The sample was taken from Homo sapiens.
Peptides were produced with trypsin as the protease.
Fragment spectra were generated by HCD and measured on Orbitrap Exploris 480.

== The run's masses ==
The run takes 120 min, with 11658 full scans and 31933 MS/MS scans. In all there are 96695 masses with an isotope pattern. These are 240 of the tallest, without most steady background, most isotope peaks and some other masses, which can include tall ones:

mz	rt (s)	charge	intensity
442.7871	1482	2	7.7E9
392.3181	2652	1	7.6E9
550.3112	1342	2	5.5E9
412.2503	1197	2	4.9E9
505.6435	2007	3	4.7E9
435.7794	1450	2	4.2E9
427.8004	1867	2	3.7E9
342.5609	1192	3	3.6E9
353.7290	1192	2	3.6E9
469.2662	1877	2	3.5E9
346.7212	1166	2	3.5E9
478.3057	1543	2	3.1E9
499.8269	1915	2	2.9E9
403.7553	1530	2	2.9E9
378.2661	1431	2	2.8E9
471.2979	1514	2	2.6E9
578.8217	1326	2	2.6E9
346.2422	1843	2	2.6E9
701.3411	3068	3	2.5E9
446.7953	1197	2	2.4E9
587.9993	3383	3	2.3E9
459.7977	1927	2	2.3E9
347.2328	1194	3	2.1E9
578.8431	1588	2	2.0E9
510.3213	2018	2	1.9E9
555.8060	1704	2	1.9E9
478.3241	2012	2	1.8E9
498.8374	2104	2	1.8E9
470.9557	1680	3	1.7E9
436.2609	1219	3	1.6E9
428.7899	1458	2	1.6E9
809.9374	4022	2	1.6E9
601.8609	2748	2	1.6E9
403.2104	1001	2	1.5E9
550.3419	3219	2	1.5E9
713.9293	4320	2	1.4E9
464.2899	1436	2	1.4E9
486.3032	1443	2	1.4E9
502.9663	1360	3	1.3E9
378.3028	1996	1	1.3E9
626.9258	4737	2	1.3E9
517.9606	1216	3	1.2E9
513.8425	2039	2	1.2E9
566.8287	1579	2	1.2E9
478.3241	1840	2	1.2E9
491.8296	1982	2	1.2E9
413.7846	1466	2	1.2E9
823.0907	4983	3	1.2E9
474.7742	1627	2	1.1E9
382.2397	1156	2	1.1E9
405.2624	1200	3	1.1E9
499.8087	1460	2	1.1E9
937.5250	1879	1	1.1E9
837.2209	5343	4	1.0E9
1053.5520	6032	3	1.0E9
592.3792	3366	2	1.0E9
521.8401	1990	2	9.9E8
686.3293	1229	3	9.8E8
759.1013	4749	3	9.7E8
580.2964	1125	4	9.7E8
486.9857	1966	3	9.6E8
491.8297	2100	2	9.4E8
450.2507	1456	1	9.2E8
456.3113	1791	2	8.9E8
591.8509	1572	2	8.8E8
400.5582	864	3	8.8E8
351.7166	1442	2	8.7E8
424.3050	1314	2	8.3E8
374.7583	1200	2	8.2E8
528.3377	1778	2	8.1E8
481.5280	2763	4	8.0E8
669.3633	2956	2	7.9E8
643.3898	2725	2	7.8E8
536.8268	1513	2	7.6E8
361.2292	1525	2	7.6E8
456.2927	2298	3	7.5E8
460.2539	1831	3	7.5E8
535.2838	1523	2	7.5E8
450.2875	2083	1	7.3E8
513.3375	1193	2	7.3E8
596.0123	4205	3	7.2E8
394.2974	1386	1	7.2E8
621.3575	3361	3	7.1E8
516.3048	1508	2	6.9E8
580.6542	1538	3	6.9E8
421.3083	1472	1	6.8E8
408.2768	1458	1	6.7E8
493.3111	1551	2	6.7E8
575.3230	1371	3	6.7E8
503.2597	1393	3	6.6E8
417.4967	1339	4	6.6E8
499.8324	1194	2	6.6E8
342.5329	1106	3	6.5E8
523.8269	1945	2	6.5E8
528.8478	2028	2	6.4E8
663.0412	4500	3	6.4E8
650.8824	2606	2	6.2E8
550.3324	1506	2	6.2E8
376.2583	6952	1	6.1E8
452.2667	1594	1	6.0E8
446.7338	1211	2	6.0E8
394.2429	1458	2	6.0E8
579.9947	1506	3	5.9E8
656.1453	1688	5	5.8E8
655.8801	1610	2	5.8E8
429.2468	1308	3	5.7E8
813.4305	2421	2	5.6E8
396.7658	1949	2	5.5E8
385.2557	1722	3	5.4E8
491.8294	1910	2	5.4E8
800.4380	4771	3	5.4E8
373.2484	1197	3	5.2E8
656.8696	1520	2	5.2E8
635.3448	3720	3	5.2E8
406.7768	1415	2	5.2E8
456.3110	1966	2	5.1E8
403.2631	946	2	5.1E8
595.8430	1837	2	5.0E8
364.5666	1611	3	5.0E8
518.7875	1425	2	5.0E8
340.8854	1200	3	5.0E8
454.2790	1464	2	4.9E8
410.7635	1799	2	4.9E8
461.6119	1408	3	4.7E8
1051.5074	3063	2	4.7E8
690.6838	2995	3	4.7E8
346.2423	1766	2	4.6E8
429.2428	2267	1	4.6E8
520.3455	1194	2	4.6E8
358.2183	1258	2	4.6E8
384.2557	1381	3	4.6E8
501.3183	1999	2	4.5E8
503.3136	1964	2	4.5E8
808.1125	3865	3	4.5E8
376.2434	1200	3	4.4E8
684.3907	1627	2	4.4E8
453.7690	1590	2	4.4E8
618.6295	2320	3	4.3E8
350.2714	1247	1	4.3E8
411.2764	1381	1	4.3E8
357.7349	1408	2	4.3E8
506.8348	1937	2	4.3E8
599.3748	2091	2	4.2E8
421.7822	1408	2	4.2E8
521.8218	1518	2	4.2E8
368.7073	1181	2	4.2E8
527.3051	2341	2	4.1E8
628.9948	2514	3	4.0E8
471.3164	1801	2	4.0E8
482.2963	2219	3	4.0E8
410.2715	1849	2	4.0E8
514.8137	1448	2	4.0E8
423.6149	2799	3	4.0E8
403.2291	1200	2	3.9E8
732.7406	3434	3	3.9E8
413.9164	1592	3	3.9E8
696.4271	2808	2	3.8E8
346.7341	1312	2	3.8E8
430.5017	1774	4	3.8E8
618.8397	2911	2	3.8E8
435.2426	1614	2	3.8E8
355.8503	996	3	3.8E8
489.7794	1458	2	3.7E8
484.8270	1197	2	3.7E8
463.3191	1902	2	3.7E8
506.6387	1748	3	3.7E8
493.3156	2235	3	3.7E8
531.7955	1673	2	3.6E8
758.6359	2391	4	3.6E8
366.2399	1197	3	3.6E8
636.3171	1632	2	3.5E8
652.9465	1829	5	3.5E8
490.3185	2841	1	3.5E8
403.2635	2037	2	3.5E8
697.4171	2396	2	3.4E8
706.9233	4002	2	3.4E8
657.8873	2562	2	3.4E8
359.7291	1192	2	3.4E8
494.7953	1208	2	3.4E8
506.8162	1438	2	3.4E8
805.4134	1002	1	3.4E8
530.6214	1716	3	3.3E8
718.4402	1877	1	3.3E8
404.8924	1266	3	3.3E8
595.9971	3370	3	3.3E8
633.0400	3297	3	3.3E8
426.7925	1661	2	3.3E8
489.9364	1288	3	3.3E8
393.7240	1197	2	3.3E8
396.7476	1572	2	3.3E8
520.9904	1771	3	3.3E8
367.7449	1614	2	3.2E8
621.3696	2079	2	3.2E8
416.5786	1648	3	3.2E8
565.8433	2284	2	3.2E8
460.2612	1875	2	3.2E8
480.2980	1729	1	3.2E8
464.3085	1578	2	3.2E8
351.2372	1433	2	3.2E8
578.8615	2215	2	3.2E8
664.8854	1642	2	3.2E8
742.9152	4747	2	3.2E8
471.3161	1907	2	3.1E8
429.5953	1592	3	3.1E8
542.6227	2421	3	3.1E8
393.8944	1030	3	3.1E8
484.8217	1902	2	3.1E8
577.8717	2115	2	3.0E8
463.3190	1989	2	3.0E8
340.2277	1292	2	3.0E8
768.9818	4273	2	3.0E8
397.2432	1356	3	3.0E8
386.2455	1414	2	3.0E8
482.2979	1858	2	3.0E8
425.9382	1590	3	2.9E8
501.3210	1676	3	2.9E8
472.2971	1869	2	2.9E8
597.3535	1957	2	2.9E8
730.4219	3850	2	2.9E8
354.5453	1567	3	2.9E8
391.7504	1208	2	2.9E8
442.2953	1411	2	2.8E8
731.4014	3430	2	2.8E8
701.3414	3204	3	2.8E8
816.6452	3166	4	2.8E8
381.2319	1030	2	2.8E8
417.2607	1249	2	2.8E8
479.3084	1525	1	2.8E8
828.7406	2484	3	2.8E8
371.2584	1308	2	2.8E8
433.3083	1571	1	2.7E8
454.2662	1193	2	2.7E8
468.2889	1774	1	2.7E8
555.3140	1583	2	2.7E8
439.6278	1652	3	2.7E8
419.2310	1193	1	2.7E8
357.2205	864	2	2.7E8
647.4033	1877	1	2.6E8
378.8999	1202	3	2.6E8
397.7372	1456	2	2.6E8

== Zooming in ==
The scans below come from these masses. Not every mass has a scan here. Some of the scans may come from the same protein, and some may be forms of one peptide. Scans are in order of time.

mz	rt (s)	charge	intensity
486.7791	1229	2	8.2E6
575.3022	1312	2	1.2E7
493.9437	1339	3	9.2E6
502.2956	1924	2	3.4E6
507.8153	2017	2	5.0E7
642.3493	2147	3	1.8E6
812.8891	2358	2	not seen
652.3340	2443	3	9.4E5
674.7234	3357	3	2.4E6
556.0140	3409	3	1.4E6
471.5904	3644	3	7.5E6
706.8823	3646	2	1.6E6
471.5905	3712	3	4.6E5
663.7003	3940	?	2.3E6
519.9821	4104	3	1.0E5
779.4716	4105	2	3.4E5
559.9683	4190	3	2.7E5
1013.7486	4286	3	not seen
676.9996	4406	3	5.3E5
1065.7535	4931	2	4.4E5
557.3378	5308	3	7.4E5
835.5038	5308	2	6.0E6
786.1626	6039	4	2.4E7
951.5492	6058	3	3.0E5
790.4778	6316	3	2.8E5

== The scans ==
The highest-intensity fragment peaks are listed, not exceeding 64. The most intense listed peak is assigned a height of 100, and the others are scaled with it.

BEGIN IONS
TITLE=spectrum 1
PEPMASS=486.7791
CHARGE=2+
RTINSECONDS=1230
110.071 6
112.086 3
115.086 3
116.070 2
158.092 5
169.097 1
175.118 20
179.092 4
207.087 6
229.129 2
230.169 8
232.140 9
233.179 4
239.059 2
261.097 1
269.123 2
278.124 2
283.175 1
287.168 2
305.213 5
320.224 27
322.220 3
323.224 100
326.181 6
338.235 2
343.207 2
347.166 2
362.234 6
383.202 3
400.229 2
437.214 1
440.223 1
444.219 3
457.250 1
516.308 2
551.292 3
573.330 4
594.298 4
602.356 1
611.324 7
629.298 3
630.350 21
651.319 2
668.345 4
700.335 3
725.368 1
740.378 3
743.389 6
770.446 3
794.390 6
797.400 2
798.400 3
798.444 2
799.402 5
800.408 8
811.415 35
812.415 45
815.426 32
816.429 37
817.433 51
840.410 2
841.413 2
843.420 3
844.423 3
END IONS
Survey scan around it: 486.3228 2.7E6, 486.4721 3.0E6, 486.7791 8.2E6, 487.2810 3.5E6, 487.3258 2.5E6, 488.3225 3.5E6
Likeliest peptide: [+304.2071]-GPGGGPAR - moderate
From: Matrix remodeling-associated protein 8 (MXRA8, Q9BRK3), if the peptide is right
Ion assignments: 112.086 -> immonium R-NH3 | 158.092 -> y1-NH3 | 175.118 -> y1 | 229.129 -> y5++ | 305.213 -> cleaved tag | 326.181 -> y3-NH3 | 343.207 -> y3 | 362.234 -> b1 | 383.202 -> y4-NH3 | 400.229 -> y4 | 440.223 -> y5-NH3 | 457.250 -> y5 | 516.308 -> b3 | 573.330 -> b4 | 594.298 -> y7-NH3 | 602.356 -> a5 | 611.324 -> y7 | 630.350 -> b5 | 770.446 -> a7 | 798.444 -> b7

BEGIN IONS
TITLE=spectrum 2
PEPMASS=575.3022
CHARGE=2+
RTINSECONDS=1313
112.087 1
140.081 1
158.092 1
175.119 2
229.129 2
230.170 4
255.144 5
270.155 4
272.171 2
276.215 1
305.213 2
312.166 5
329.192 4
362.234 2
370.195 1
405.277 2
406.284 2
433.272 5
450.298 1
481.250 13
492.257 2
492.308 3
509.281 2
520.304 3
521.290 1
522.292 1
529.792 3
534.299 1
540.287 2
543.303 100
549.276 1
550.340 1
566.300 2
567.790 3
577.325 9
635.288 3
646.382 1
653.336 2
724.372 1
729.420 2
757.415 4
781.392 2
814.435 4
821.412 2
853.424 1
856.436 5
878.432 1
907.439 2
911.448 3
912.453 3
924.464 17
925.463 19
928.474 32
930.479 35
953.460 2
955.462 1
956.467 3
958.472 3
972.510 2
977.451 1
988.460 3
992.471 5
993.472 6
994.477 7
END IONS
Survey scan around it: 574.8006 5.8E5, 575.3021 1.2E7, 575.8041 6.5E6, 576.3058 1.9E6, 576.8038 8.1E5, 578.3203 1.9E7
Likeliest peptide: [+304.2071]-GSPGSMGPR - moderate
From: Collagen alpha-3(V) chain (COL5A3, P25940), if the peptide is right
Ion assignments: 112.087 -> immonium R-NH3 | 158.092 -> y1-NH3 | 175.119 -> y1 | 255.144 -> y2-NH3 | 272.171 -> y2 | 305.213 -> cleaved tag | 312.166 -> y3-NH3 | 329.192 -> y3 | 362.234 -> b1 | 566.300 -> precursor-H2O++ | 821.412 -> b6 | 878.432 -> b7

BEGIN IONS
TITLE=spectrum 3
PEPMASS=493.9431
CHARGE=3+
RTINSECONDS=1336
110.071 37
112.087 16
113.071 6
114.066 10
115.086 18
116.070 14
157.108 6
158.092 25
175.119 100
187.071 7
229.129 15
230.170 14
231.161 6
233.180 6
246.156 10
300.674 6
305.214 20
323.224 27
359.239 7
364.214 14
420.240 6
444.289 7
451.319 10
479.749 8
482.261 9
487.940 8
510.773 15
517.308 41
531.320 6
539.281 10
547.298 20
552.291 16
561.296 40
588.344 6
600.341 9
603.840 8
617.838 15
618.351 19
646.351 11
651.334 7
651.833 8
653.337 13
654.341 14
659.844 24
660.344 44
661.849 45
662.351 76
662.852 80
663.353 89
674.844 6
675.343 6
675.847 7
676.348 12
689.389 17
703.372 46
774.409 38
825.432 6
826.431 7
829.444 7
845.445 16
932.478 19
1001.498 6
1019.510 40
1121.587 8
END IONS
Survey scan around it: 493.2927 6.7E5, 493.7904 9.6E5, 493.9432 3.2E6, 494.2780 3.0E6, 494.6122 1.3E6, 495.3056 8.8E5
Likeliest peptide: [+304.2071]-RSSAAGEGTLAR - very high
From: Latent-transforming growth factor beta-binding protein 2 (LTBP2, Q14767)
Ion assignments: 112.087 -> immonium R-NH3 | 157.108 -> y1-H2O | 158.092 -> y1-NH3 | 175.119 -> y1 | 187.071 -> internal GE | 229.129 -> y2-NH3 | 231.161 -> b1++ | 246.156 -> y2 | 305.214 -> cleaved tag | 359.239 -> y3 | 482.261 -> b7++ | 487.940 -> precursor-H2O+++ | 510.773 -> b8++ | 517.308 -> y5 | 531.320 -> b2-NH3 | 552.291 -> b9-H2O++ | 561.296 -> b9++ | 617.838 -> b10++ | 618.351 -> b3-NH3 | 646.351 -> y6 | 689.389 -> b4-NH3 | 703.372 -> y7 | 774.409 -> y8 | 845.445 -> y9 | 932.478 -> y10 | 1001.498 -> y11-H2O | 1019.510 -> y11 | 1121.587 -> b9

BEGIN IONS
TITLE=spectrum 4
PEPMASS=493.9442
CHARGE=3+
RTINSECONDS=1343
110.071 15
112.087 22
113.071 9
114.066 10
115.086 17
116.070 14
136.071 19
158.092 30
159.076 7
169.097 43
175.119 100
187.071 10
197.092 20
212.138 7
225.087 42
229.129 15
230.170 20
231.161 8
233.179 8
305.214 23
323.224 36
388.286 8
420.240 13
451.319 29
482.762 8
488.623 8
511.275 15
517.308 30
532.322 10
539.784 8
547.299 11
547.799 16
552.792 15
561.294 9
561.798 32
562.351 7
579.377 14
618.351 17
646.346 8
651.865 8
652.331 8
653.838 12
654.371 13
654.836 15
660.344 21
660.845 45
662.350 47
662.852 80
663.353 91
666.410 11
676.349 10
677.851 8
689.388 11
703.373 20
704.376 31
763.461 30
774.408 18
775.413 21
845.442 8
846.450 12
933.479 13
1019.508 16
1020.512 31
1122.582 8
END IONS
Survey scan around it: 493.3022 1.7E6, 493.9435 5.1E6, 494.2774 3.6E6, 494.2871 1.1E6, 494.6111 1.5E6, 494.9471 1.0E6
The same precursor as scan 3 and at about the same time. Shared peaks include that scan's b9++, y1, y5, y6, y7, y8, y9 and y11.
Likeliest peptide: [+304.2071]-RSSAAGEGTLAR - very high
From: Latent-transforming growth factor beta-binding protein 2 (LTBP2, Q14767)
Ion assignments: 112.087 -> immonium R-NH3 | 158.092 -> y1-NH3 | 175.119 -> y1 | 229.129 -> y2-NH3 | 231.161 -> b1++ | 305.214 -> cleaved tag | 517.308 -> y5 | 561.294 -> b9++ | 618.351 -> b3-NH3 | 646.346 -> y6 | 689.388 -> b4-NH3 | 703.373 -> y7 | 774.408 -> y8 | 845.442 -> y9 | 1019.508 -> y11

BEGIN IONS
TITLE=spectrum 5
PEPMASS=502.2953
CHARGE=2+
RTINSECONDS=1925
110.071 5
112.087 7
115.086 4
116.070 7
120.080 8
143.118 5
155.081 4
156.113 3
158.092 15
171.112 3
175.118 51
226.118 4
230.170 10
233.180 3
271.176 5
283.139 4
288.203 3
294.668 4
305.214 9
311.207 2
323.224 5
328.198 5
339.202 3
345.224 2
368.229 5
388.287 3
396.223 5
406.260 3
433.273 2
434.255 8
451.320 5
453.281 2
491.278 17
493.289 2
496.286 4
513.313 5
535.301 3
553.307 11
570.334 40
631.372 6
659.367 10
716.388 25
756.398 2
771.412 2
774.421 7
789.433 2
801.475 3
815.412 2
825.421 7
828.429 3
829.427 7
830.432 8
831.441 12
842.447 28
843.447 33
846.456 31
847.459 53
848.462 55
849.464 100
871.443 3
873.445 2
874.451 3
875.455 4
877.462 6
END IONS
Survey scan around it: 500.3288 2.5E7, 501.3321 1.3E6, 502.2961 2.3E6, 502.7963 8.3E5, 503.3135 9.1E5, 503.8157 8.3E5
Likeliest peptide: [+304.2071]-EGPAGLR - high
From: Collagen alpha-3(V) chain (COL5A3, P25940)
Ion assignments: 112.087 -> immonium R-NH3 | 158.092 -> y1-NH3 | 175.118 -> y1 | 226.118 -> internal GPA | 271.176 -> y2-NH3 | 283.139 -> internal GPAG | 288.203 -> y2 | 305.214 -> cleaved tag | 328.198 -> y3-NH3 | 339.202 -> internal PAGL | 345.224 -> y3 | 406.260 -> a1 | 434.255 -> b1 | 491.278 -> b2 | 493.289 -> precursor-H2O++ | 496.286 -> y5-NH3 | 513.313 -> y5 | 553.307 -> y6-NH3 | 570.334 -> y6 | 631.372 -> a4 | 659.367 -> b4 | 716.388 -> b5

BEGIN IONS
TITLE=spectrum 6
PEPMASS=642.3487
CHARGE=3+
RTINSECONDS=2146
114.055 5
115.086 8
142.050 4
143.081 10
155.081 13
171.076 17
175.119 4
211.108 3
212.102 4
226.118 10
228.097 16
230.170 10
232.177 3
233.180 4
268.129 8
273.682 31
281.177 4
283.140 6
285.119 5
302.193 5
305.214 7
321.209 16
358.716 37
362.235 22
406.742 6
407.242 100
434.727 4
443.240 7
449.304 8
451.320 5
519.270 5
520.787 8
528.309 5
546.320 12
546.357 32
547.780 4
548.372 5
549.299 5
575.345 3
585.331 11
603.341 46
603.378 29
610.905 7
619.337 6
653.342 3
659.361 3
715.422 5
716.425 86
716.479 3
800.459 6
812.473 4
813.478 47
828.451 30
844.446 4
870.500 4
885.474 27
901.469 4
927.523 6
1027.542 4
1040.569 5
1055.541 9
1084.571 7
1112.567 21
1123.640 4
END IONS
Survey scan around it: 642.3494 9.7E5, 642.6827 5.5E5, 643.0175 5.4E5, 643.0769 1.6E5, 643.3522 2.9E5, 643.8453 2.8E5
Likeliest peptide: no peptide assigned

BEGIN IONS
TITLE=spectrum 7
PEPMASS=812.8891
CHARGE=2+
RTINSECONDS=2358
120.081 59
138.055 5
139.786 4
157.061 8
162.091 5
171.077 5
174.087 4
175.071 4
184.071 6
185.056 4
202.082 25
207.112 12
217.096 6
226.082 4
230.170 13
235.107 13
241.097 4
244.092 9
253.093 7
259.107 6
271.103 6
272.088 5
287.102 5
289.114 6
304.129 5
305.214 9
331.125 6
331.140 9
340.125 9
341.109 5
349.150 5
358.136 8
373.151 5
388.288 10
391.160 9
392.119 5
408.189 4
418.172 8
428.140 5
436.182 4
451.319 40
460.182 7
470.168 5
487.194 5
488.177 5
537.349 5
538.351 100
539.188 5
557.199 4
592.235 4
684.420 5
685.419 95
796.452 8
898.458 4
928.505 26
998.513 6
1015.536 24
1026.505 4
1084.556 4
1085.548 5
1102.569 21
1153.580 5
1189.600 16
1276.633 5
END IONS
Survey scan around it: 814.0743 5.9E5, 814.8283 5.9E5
Likeliest peptide: FSNSSSSNEFSK[+304.2071] - very high
From: Filaggrin-2 (FLG2, Q5D862), a common contaminant
Ion assignments: 120.081 -> immonium F | 157.061 -> internal SS-H2O | 174.087 -> internal SN-CO | 175.071 -> internal SS | 184.071 -> internal SN-H2O | 202.082 -> internal SN | 207.112 -> a2 | 217.096 -> b2-H2O | 226.082 -> internal NE-H2O | 235.107 -> b2 | 244.092 -> internal NE | 271.103 -> internal SNS-H2O | 289.114 -> internal SNS | 305.214 -> cleaved tag | 331.125 -> internal SNE | 331.140 -> b3-H2O | 349.150 -> b3 | 373.151 -> internal NEF-H2O | 391.160 -> internal NEF | 408.189 -> a4 | 418.172 -> b4-H2O | 436.182 -> b4 | 451.319 -> y1 | 538.351 -> y2 | 592.235 -> b6-H2O | 685.419 -> y3 | 796.452 -> y4-H2O | 928.505 -> y5 | 998.513 -> y6-NH3 | 1015.536 -> y6 | 1084.556 -> y7-H2O | 1085.548 -> y7-NH3 | 1102.569 -> y7 | 1189.600 -> y8 | 1276.633 -> y9

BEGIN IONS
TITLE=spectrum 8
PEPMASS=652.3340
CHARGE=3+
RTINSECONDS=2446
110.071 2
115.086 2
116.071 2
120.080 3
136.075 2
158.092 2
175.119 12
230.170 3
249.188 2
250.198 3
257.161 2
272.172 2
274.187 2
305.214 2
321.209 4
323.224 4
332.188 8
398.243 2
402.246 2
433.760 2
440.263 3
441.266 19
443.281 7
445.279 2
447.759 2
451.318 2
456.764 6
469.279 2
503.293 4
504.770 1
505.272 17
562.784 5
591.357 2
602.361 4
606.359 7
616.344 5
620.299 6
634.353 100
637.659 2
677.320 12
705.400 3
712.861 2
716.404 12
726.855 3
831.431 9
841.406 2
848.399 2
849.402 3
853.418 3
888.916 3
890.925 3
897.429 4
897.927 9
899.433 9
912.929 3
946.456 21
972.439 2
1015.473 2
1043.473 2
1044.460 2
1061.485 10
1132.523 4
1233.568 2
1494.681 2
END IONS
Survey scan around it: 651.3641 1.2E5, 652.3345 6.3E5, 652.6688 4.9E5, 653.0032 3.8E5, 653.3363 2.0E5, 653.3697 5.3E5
Likeliest peptide: [+304.2071]-RFNTAN[+0.9840]DDNVTQVR - very high
From: Catalase (CAT, P04040)
Ion assignments: 120.080 -> immonium F | 158.092 -> y1-NH3 | 175.119 -> y1 | 257.161 -> y2-NH3 | 274.187 -> y2 | 305.214 -> cleaved tag | 402.246 -> y3 | 447.759 -> b5++ | 503.293 -> y4 | 505.272 -> b6++ | 562.784 -> b7++ | 591.357 -> b2-NH3 | 602.361 -> y5 | 620.299 -> b8++ | 677.320 -> b9++ | 705.400 -> b3-NH3 | 716.404 -> y6 | 726.855 -> b10++ | 831.431 -> y7 | 841.406 -> b12++ | 946.456 -> y8 | 1043.473 -> y9-H2O | 1044.460 -> y9-NH3 | 1061.485 -> y9 | 1132.523 -> y10 | 1233.568 -> y11 | 1494.681 -> y13

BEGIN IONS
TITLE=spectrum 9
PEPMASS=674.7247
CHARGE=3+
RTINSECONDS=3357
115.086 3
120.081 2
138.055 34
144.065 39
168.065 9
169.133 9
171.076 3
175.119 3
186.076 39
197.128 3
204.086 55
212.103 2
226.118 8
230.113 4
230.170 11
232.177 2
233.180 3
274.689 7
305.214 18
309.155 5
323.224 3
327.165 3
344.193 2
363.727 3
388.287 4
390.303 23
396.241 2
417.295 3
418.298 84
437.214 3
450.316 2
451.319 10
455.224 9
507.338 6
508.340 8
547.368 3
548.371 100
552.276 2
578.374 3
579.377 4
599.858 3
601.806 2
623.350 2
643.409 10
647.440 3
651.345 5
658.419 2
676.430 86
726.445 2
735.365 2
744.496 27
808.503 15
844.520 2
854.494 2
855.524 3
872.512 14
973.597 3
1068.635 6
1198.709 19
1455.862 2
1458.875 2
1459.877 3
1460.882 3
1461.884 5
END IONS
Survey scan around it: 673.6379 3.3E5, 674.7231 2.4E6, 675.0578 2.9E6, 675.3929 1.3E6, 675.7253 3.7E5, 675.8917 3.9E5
Likeliest peptide: [+304.2071]-IPQT[+406.1587]QPVPK[+304.2071] - high
From: Target of Nesh-SH3 (ABI3BP, Q7Z7G0)
Ion assignments: 138.055 -> ox HexNAc fragment | 144.065 -> ox HexNAc fragment | 168.065 -> ox HexNAc-2H2O | 169.133 -> internal PV-CO | 186.076 -> ox HexNAc-H2O | 197.128 -> internal PV | 204.086 -> ox HexNAc | 212.103 -> internal QT-H2O | 226.118 -> internal PQ | 230.113 -> internal QT | 274.689 -> y2++ | 305.214 -> cleaved tag | 309.155 -> internal PQT-H2O | 327.165 -> internal PQT | 390.303 -> a1 | 418.298 -> b1 | 451.319 -> y1 | 455.224 -> internal PQTQ | 548.371 -> y2 | 552.276 -> internal PQTQP | 599.858 -> y8++ | 643.409 -> b3 | 647.440 -> y3 | 651.345 -> internal PQTQPV | 726.445 -> b4-H2O | 744.496 -> y4 | 808.503 -> Y0++ | 844.520 -> a5 | 855.524 -> y5-NH3 | 872.512 -> b5 | 973.597 -> y6 | 1068.635 -> b7 | 1198.709 -> y8

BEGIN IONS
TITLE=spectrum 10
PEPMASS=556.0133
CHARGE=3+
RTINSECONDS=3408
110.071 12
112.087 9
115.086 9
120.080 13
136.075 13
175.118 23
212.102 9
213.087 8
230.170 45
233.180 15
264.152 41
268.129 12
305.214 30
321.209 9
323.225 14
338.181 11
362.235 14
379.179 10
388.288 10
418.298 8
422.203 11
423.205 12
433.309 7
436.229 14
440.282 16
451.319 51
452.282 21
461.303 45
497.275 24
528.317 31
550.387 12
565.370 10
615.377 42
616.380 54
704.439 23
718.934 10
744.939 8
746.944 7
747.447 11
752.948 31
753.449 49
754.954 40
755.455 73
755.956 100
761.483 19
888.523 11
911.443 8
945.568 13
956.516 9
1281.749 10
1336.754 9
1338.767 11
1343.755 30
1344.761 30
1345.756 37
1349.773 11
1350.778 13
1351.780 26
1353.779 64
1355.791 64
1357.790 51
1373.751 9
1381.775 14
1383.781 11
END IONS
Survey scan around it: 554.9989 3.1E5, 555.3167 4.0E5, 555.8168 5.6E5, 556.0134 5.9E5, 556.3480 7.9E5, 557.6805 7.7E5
Likeliest peptide: [+304.2071]-FLRPSPNVK[+304.2071] - high
From: Target of Nesh-SH3 (ABI3BP, Q7Z7G0)
Ion assignments: 112.087 -> immonium R-NH3 | 120.080 -> immonium F | 305.214 -> cleaved tag | 433.309 -> y1-H2O | 451.319 -> y1 | 452.282 -> b1 | 550.387 -> y2 | 565.370 -> b2 | 704.439 -> b3-NH3 | 761.483 -> y4 | 888.523 -> b5-NH3 | 945.568 -> y6

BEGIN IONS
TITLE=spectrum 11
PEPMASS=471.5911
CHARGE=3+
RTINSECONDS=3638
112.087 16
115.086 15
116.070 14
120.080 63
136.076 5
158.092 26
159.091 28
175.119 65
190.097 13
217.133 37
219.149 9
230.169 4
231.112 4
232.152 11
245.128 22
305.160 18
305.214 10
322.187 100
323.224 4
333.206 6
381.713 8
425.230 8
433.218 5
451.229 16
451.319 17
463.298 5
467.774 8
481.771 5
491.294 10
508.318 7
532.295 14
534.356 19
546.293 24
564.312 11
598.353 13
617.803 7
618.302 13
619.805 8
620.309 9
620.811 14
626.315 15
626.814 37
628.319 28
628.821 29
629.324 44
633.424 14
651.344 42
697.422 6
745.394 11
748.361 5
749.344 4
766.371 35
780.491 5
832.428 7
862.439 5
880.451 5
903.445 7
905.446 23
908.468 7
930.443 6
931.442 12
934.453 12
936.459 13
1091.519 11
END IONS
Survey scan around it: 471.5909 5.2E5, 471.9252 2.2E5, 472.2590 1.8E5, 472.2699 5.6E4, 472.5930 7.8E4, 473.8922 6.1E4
Likeliest peptide: [+304.2071]-WRDSLEFR - very high
From: Alpha-1-antichymotrypsin (SERPINA3, P01011)
Ion assignments: 112.087 -> immonium R-NH3 | 120.080 -> immonium F | 158.092 -> y1-NH3 | 159.091 -> immonium W | 175.119 -> y1 | 305.160 -> y2-NH3 | 305.214 -> cleaved tag | 322.187 -> y2 | 381.713 -> b3++ | 425.230 -> b4++ | 433.218 -> y3-H2O | 451.229 -> y3 | 463.298 -> a1 | 481.771 -> b5++ | 491.294 -> b1 | 546.293 -> b6++ | 564.312 -> y4 | 651.344 -> y5 | 745.394 -> b3-NH3 | 748.361 -> y6-H2O | 749.344 -> y6-NH3 | 766.371 -> y6 | 832.428 -> b4-NH3 | 905.446 -> y7-NH3

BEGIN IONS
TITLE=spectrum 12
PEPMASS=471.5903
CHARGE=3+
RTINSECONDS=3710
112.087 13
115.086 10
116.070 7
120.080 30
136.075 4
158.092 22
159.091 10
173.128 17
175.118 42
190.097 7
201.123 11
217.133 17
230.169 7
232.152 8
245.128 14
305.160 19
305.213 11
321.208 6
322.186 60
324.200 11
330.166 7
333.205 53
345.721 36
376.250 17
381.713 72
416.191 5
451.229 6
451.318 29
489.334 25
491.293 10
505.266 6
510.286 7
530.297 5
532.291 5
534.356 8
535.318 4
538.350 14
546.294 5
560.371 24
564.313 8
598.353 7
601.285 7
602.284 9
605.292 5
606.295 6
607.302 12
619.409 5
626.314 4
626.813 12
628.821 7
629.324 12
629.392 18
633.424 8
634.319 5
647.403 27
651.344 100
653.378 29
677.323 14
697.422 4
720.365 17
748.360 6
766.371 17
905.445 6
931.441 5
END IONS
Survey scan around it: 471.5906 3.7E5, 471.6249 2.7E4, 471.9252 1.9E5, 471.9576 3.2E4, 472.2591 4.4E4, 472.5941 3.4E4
The same precursor as scan 11. The peaks in common include that scan's b3++, b6++, y1, y2, y3, y4, y5 and y6.
Likeliest peptide: [+304.2071]-WRDSLEFR - very high
From: Alpha-1-antichymotrypsin (SERPINA3, P01011)
Ion assignments: 112.087 -> immonium R-NH3 | 120.080 -> immonium F | 158.092 -> y1-NH3 | 159.091 -> immonium W | 173.128 -> internal SL-CO | 175.118 -> y1 | 201.123 -> internal SL | 305.160 -> y2-NH3 | 305.213 -> cleaved tag | 322.186 -> y2 | 324.200 -> b2++ | 330.166 -> internal SLE | 381.713 -> b3++ | 451.229 -> y3 | 491.293 -> b1 | 546.294 -> b6++ | 564.313 -> y4 | 634.319 -> y5-NH3 | 651.344 -> y5 | 748.360 -> y6-H2O | 766.371 -> y6 | 905.445 -> y7-NH3

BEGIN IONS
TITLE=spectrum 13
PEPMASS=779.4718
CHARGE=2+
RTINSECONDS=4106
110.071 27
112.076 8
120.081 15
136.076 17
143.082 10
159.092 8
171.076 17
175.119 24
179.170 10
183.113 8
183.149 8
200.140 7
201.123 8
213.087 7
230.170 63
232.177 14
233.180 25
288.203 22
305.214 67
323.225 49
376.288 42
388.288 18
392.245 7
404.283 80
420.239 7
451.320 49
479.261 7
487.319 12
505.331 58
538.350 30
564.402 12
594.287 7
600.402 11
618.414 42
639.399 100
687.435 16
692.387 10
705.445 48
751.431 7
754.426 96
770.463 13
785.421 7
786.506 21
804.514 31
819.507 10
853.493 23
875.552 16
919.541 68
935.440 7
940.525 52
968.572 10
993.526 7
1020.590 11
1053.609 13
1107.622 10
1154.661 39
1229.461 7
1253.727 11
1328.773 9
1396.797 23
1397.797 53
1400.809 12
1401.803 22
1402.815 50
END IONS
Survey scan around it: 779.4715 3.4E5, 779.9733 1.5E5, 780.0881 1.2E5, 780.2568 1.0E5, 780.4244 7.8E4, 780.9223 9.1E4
Likeliest peptide: [+304.2071]-VTISVDTSK[+304.2071] - very high
From: Immunoglobulin heavy variable 4-31 (IGHV4-31, P0DP07) (or a close relative)
Ion assignments: 183.113 -> internal IS-H2O | 201.123 -> internal IS | 305.214 -> cleaved tag | 376.288 -> a1 | 404.283 -> b1 | 451.320 -> y1 | 487.319 -> b2-H2O | 505.331 -> b2 | 538.350 -> y2 | 600.402 -> b3-H2O | 618.414 -> b3 | 639.399 -> y3 | 687.435 -> b4-H2O | 705.445 -> b4 | 754.426 -> y4 | 770.463 -> precursor-H2O++ | 786.506 -> b5-H2O | 804.514 -> b5 | 853.493 -> y5 | 919.541 -> b6 | 940.525 -> y6 | 1020.590 -> b7 | 1053.609 -> y7 | 1107.622 -> b8 | 1154.661 -> y8

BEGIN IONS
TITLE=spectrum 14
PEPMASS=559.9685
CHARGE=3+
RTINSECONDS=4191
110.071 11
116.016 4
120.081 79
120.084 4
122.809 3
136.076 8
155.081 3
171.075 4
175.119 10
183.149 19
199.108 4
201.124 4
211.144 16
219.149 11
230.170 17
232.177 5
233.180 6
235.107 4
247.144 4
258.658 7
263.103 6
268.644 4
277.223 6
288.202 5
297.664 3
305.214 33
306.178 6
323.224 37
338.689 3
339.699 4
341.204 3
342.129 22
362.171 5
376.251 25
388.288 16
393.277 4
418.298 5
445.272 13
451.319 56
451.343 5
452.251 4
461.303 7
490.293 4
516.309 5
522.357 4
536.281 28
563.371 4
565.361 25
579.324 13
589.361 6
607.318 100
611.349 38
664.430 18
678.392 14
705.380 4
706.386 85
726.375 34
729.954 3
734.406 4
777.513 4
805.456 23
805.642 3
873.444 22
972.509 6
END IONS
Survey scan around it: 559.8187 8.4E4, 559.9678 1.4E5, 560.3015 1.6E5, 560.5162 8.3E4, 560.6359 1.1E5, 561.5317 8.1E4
Likeliest peptide: [+304.2071]-AC[+57.0215]AVVFDC[+57.0215]K[+304.2071] - very high
From: GTP-binding protein RAD (RRAD, P55042) (or a close relative)
Ion assignments: 120.081 -> immonium F | 219.149 -> internal VF-CO | 235.107 -> internal FD-CO | 247.144 -> internal VF | 263.103 -> internal FD | 297.664 -> y2-NH3++ | 305.214 -> cleaved tag | 306.178 -> y2++ | 362.171 -> internal VFD | 376.251 -> b1 | 451.319 -> y1 | 536.281 -> b2 | 579.324 -> a3 | 607.318 -> b3 | 611.349 -> y2 | 678.392 -> a4 | 706.386 -> b4 | 726.375 -> y3 | 805.456 -> b5 | 873.444 -> y4 | 972.509 -> y5

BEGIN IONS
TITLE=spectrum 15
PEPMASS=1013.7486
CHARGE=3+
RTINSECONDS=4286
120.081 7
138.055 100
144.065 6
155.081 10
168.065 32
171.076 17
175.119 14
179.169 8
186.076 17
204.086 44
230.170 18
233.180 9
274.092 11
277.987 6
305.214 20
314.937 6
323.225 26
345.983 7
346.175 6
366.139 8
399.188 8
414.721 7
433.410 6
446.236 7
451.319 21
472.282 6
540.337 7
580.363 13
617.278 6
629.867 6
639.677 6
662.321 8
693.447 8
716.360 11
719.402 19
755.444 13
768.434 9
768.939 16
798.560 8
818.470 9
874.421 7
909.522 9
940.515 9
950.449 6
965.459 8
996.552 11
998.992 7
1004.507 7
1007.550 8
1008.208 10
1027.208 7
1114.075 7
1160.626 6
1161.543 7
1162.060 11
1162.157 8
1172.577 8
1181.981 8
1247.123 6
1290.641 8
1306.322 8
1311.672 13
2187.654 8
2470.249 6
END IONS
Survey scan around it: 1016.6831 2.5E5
Likeliest peptide: unknown

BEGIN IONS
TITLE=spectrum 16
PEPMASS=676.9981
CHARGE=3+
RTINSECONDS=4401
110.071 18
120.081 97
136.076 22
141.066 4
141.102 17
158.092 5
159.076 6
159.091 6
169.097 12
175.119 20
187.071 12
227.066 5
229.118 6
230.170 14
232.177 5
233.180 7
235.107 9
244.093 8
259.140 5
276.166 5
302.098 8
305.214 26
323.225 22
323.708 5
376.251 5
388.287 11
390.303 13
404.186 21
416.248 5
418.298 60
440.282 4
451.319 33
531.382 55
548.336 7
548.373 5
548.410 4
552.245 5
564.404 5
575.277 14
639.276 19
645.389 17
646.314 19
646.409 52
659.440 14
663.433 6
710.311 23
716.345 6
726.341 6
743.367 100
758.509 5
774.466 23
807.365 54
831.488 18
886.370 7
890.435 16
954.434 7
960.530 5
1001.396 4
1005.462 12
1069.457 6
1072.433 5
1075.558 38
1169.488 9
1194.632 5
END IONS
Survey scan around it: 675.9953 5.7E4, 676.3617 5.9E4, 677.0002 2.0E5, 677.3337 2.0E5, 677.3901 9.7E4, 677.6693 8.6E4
Likeliest peptide: [+304.2071]-ILDQGEDFPASEM[+15.9949]TR - very high
From: Endoplasmic reticulum resident protein 29 (ERP29, P30040)
Ion assignments: 120.081 -> immonium F | 141.066 -> internal AS-H2O | 141.102 -> internal PA-CO | 158.092 -> y1-NH3 | 159.076 -> internal AS | 169.097 -> internal PA | 175.119 -> y1 | 187.071 -> internal GE | 229.118 -> internal LD | 244.093 -> internal DQ | 259.140 -> y2-NH3 | 276.166 -> y2 | 302.098 -> internal GED | 305.214 -> cleaved tag | 390.303 -> a1 | 404.186 -> y7++ | 418.298 -> b1 | 531.382 -> b2 | 552.245 -> y4 | 575.277 -> y5-CH4SO | 639.276 -> y5 | 646.314 -> y6-CH4SO | 646.409 -> b3 | 710.311 -> y6 | 743.367 -> y7-CH4SO | 774.466 -> b4 | 807.365 -> y7 | 831.488 -> b5 | 890.435 -> y8-CH4SO | 954.434 -> y8 | 960.530 -> b6 | 1005.462 -> y9-CH4SO | 1069.457 -> y9 | 1075.558 -> b7

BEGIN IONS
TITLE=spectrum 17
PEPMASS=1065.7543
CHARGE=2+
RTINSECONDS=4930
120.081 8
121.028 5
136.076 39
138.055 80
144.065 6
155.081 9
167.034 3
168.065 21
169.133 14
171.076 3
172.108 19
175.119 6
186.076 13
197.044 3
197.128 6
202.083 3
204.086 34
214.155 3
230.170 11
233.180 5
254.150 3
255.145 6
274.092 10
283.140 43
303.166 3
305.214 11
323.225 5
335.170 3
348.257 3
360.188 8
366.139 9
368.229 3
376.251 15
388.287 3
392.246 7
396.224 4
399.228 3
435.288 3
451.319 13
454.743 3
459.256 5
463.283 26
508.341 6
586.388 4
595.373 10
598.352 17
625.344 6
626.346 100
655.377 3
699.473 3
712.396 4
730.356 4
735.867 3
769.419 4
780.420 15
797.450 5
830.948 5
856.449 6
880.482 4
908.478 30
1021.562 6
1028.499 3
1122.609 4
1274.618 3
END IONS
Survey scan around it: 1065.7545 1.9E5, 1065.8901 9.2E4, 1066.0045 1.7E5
Likeliest peptide: no reliable match

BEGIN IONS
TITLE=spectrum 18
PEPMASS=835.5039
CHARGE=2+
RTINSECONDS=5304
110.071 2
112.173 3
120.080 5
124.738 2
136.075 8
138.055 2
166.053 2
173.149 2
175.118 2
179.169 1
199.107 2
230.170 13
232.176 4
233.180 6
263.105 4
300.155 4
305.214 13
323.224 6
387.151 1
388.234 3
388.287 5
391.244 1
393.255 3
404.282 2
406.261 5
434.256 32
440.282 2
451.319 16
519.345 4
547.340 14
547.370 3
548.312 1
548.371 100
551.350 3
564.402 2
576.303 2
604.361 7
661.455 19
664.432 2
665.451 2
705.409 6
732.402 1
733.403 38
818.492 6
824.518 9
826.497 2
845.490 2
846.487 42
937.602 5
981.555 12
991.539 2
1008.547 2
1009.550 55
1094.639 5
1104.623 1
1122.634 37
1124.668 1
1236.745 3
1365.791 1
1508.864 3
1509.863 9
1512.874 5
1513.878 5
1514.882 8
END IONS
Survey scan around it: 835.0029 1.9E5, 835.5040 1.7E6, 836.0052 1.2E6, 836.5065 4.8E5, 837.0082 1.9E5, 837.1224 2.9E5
Likeliest peptide: [+304.2071]-EIGELYLPK[+304.2071] - very high
From: Alpha-1-antichymotrypsin (SERPINA3, P01011)
Ion assignments: 136.075 -> immonium Y | 300.155 -> internal IGE | 305.214 -> cleaved tag | 406.261 -> a1 | 434.256 -> b1 | 451.319 -> y1 | 519.345 -> a2 | 547.340 -> b2 | 548.371 -> y2 | 604.361 -> b3 | 661.455 -> y3 | 705.409 -> a4 | 733.403 -> b4 | 818.492 -> a5 | 824.518 -> y4 | 826.497 -> precursor-H2O++ | 846.487 -> b5 | 937.602 -> y5 | 981.555 -> a6 | 991.539 -> b6-H2O | 1009.550 -> b6 | 1094.639 -> a7 | 1104.623 -> b7-H2O | 1122.634 -> b7 | 1236.745 -> y8

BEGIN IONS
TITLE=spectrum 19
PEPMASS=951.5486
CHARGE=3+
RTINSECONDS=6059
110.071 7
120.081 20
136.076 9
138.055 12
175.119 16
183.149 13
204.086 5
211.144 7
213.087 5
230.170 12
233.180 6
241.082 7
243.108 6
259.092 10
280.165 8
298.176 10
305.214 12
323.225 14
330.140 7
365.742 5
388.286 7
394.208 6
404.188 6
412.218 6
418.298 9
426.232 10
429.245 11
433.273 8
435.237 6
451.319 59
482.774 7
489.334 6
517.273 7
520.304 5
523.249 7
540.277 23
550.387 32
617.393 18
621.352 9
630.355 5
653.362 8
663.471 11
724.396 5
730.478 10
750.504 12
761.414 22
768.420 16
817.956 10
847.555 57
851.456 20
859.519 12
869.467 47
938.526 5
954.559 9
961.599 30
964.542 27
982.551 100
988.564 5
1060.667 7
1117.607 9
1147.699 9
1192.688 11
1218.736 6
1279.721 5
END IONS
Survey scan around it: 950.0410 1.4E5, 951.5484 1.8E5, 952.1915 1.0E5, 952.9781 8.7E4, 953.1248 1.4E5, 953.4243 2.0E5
Likeliest peptide: [+304.2071]-QSTFTLPLSNQLASVNPSLVK[+304.2071] - very high
From: Latent-transforming growth factor beta-binding protein 2 (LTBP2, Q14767)
Ion assignments: 120.081 -> immonium F | 183.149 -> internal LP-CO | 211.144 -> internal LP | 243.108 -> internal NQ | 280.165 -> internal PLS-H2O | 298.176 -> internal PLS | 305.214 -> cleaved tag | 330.140 -> internal SNQ | 412.218 -> internal PLSN | 433.273 -> b1 | 451.319 -> y1 | 520.304 -> b2 | 540.277 -> internal PLSNQ | 550.387 -> y2 | 621.352 -> b3 | 653.362 -> internal PLSNQL | 663.471 -> y3 | 750.504 -> y4 | 768.420 -> b4 | 847.555 -> y5 | 851.456 -> b5-H2O | 869.467 -> b5 | 954.559 -> a6 | 961.599 -> y6 | 964.542 -> b6-H2O | 982.551 -> b6 | 1060.667 -> y7 | 1147.699 -> y8 | 1192.688 -> b8 | 1218.736 -> y9 | 1279.721 -> b9

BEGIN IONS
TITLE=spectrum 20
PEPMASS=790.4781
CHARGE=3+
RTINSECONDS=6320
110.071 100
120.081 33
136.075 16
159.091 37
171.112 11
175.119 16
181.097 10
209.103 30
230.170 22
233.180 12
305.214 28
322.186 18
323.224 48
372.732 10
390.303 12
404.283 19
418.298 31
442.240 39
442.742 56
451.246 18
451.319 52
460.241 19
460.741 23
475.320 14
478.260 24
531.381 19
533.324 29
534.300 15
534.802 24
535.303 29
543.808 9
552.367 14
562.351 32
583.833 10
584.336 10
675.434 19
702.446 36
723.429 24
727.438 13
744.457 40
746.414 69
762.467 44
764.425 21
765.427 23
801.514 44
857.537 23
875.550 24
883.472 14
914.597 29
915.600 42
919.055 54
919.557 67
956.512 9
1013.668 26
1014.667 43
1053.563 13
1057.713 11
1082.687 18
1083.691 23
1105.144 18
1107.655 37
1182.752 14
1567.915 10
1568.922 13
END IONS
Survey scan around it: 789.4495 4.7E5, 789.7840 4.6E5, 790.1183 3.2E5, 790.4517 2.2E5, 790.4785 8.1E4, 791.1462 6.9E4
Likeliest peptide: [+304.2071]-LDPPPSPHANRK[+304.2071]K[+304.2071] - very low or [+304.2071]-IDLRPVLGEGVPILASFLR - very low
Another sequence also explains some of the peaks.
Ion assignments, taking the likeliest candidate: 110.071 -> immonium H | 305.214 -> cleaved tag | 390.303 -> a1 | 418.298 -> b1 | 451.319 -> y1 | 533.324 -> b2 | 919.055 -> y11++ | 919.557 -> y11++ 13C

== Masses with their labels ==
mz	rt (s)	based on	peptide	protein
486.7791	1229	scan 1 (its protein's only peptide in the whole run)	[+304.2071]-GPGGGPAR (uncertain)	MXRA8, if the peptide is right (rests on one peptide)
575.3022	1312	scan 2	[+304.2071]-GSPGSMGPR (uncertain)	COL5A3, if the peptide is right
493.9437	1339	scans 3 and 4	[+304.2071]-RSSAAGEGTLAR	LTBP2
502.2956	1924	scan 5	[+304.2071]-EGPAGLR	COL5A3
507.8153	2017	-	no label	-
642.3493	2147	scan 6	no label	-
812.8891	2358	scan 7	FSNSSSSNEFSK[+304.2071]	FLG2, a contaminant
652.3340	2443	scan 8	[+304.2071]-RFNTAN[+0.9840]DDNVTQVR	CAT
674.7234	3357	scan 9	[+304.2071]-IPQT[+406.1587]QPVPK[+304.2071]	ABI3BP
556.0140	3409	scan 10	[+304.2071]-FLRPSPNVK[+304.2071]	ABI3BP
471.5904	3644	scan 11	[+304.2071]-WRDSLEFR	SERPINA3
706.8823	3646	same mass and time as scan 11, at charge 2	[+304.2071]-WRDSLEFR	SERPINA3
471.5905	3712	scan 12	[+304.2071]-WRDSLEFR	SERPINA3
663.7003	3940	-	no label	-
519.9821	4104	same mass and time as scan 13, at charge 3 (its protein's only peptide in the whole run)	[+304.2071]-VTISVDTSK[+304.2071]	IGHV4-31 (or a close relative) (rests on one peptide)
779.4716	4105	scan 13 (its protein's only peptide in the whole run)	[+304.2071]-VTISVDTSK[+304.2071]	IGHV4-31 (or a close relative) (rests on one peptide)
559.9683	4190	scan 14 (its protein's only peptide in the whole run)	[+304.2071]-AC[+57.0215]AVVFDC[+57.0215]K[+304.2071]	RRAD (or a close relative) (rests on one peptide)
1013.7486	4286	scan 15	no label	-
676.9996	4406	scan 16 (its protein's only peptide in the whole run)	[+304.2071]-ILDQGEDFPASEM[+15.9949]TR	ERP29 (rests on one peptide)
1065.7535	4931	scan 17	no label	-
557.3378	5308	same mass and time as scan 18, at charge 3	[+304.2071]-EIGELYLPK[+304.2071]	SERPINA3
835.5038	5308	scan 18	[+304.2071]-EIGELYLPK[+304.2071]	SERPINA3
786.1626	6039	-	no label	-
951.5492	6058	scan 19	[+304.2071]-QSTFTLPLSNQLASVNPSLVK[+304.2071]	LTBP2
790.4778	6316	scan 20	[+304.2071]-LDPPPSPHANRK[+304.2071]K[+304.2071] (only a guess)	-

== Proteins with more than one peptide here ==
- Scans 3, 4 and 19: 2 peptides of Latent-transforming growth factor beta-binding protein 2 (LTBP2, Q14767). These scans cover residues 248-259 and 455-475 of its 1821 residues.
- Scans 9 and 10: 2 peptides of Target of Nesh-SH3 (ABI3BP, Q7Z7G0). These scans cover residues 47-55 and 545-553 of its 1068 residues.
- Scans 11, 12 and 18: 2 peptides of Alpha-1-antichymotrypsin (SERPINA3, P01011). These scans cover residues 299-315 of its 423 residues.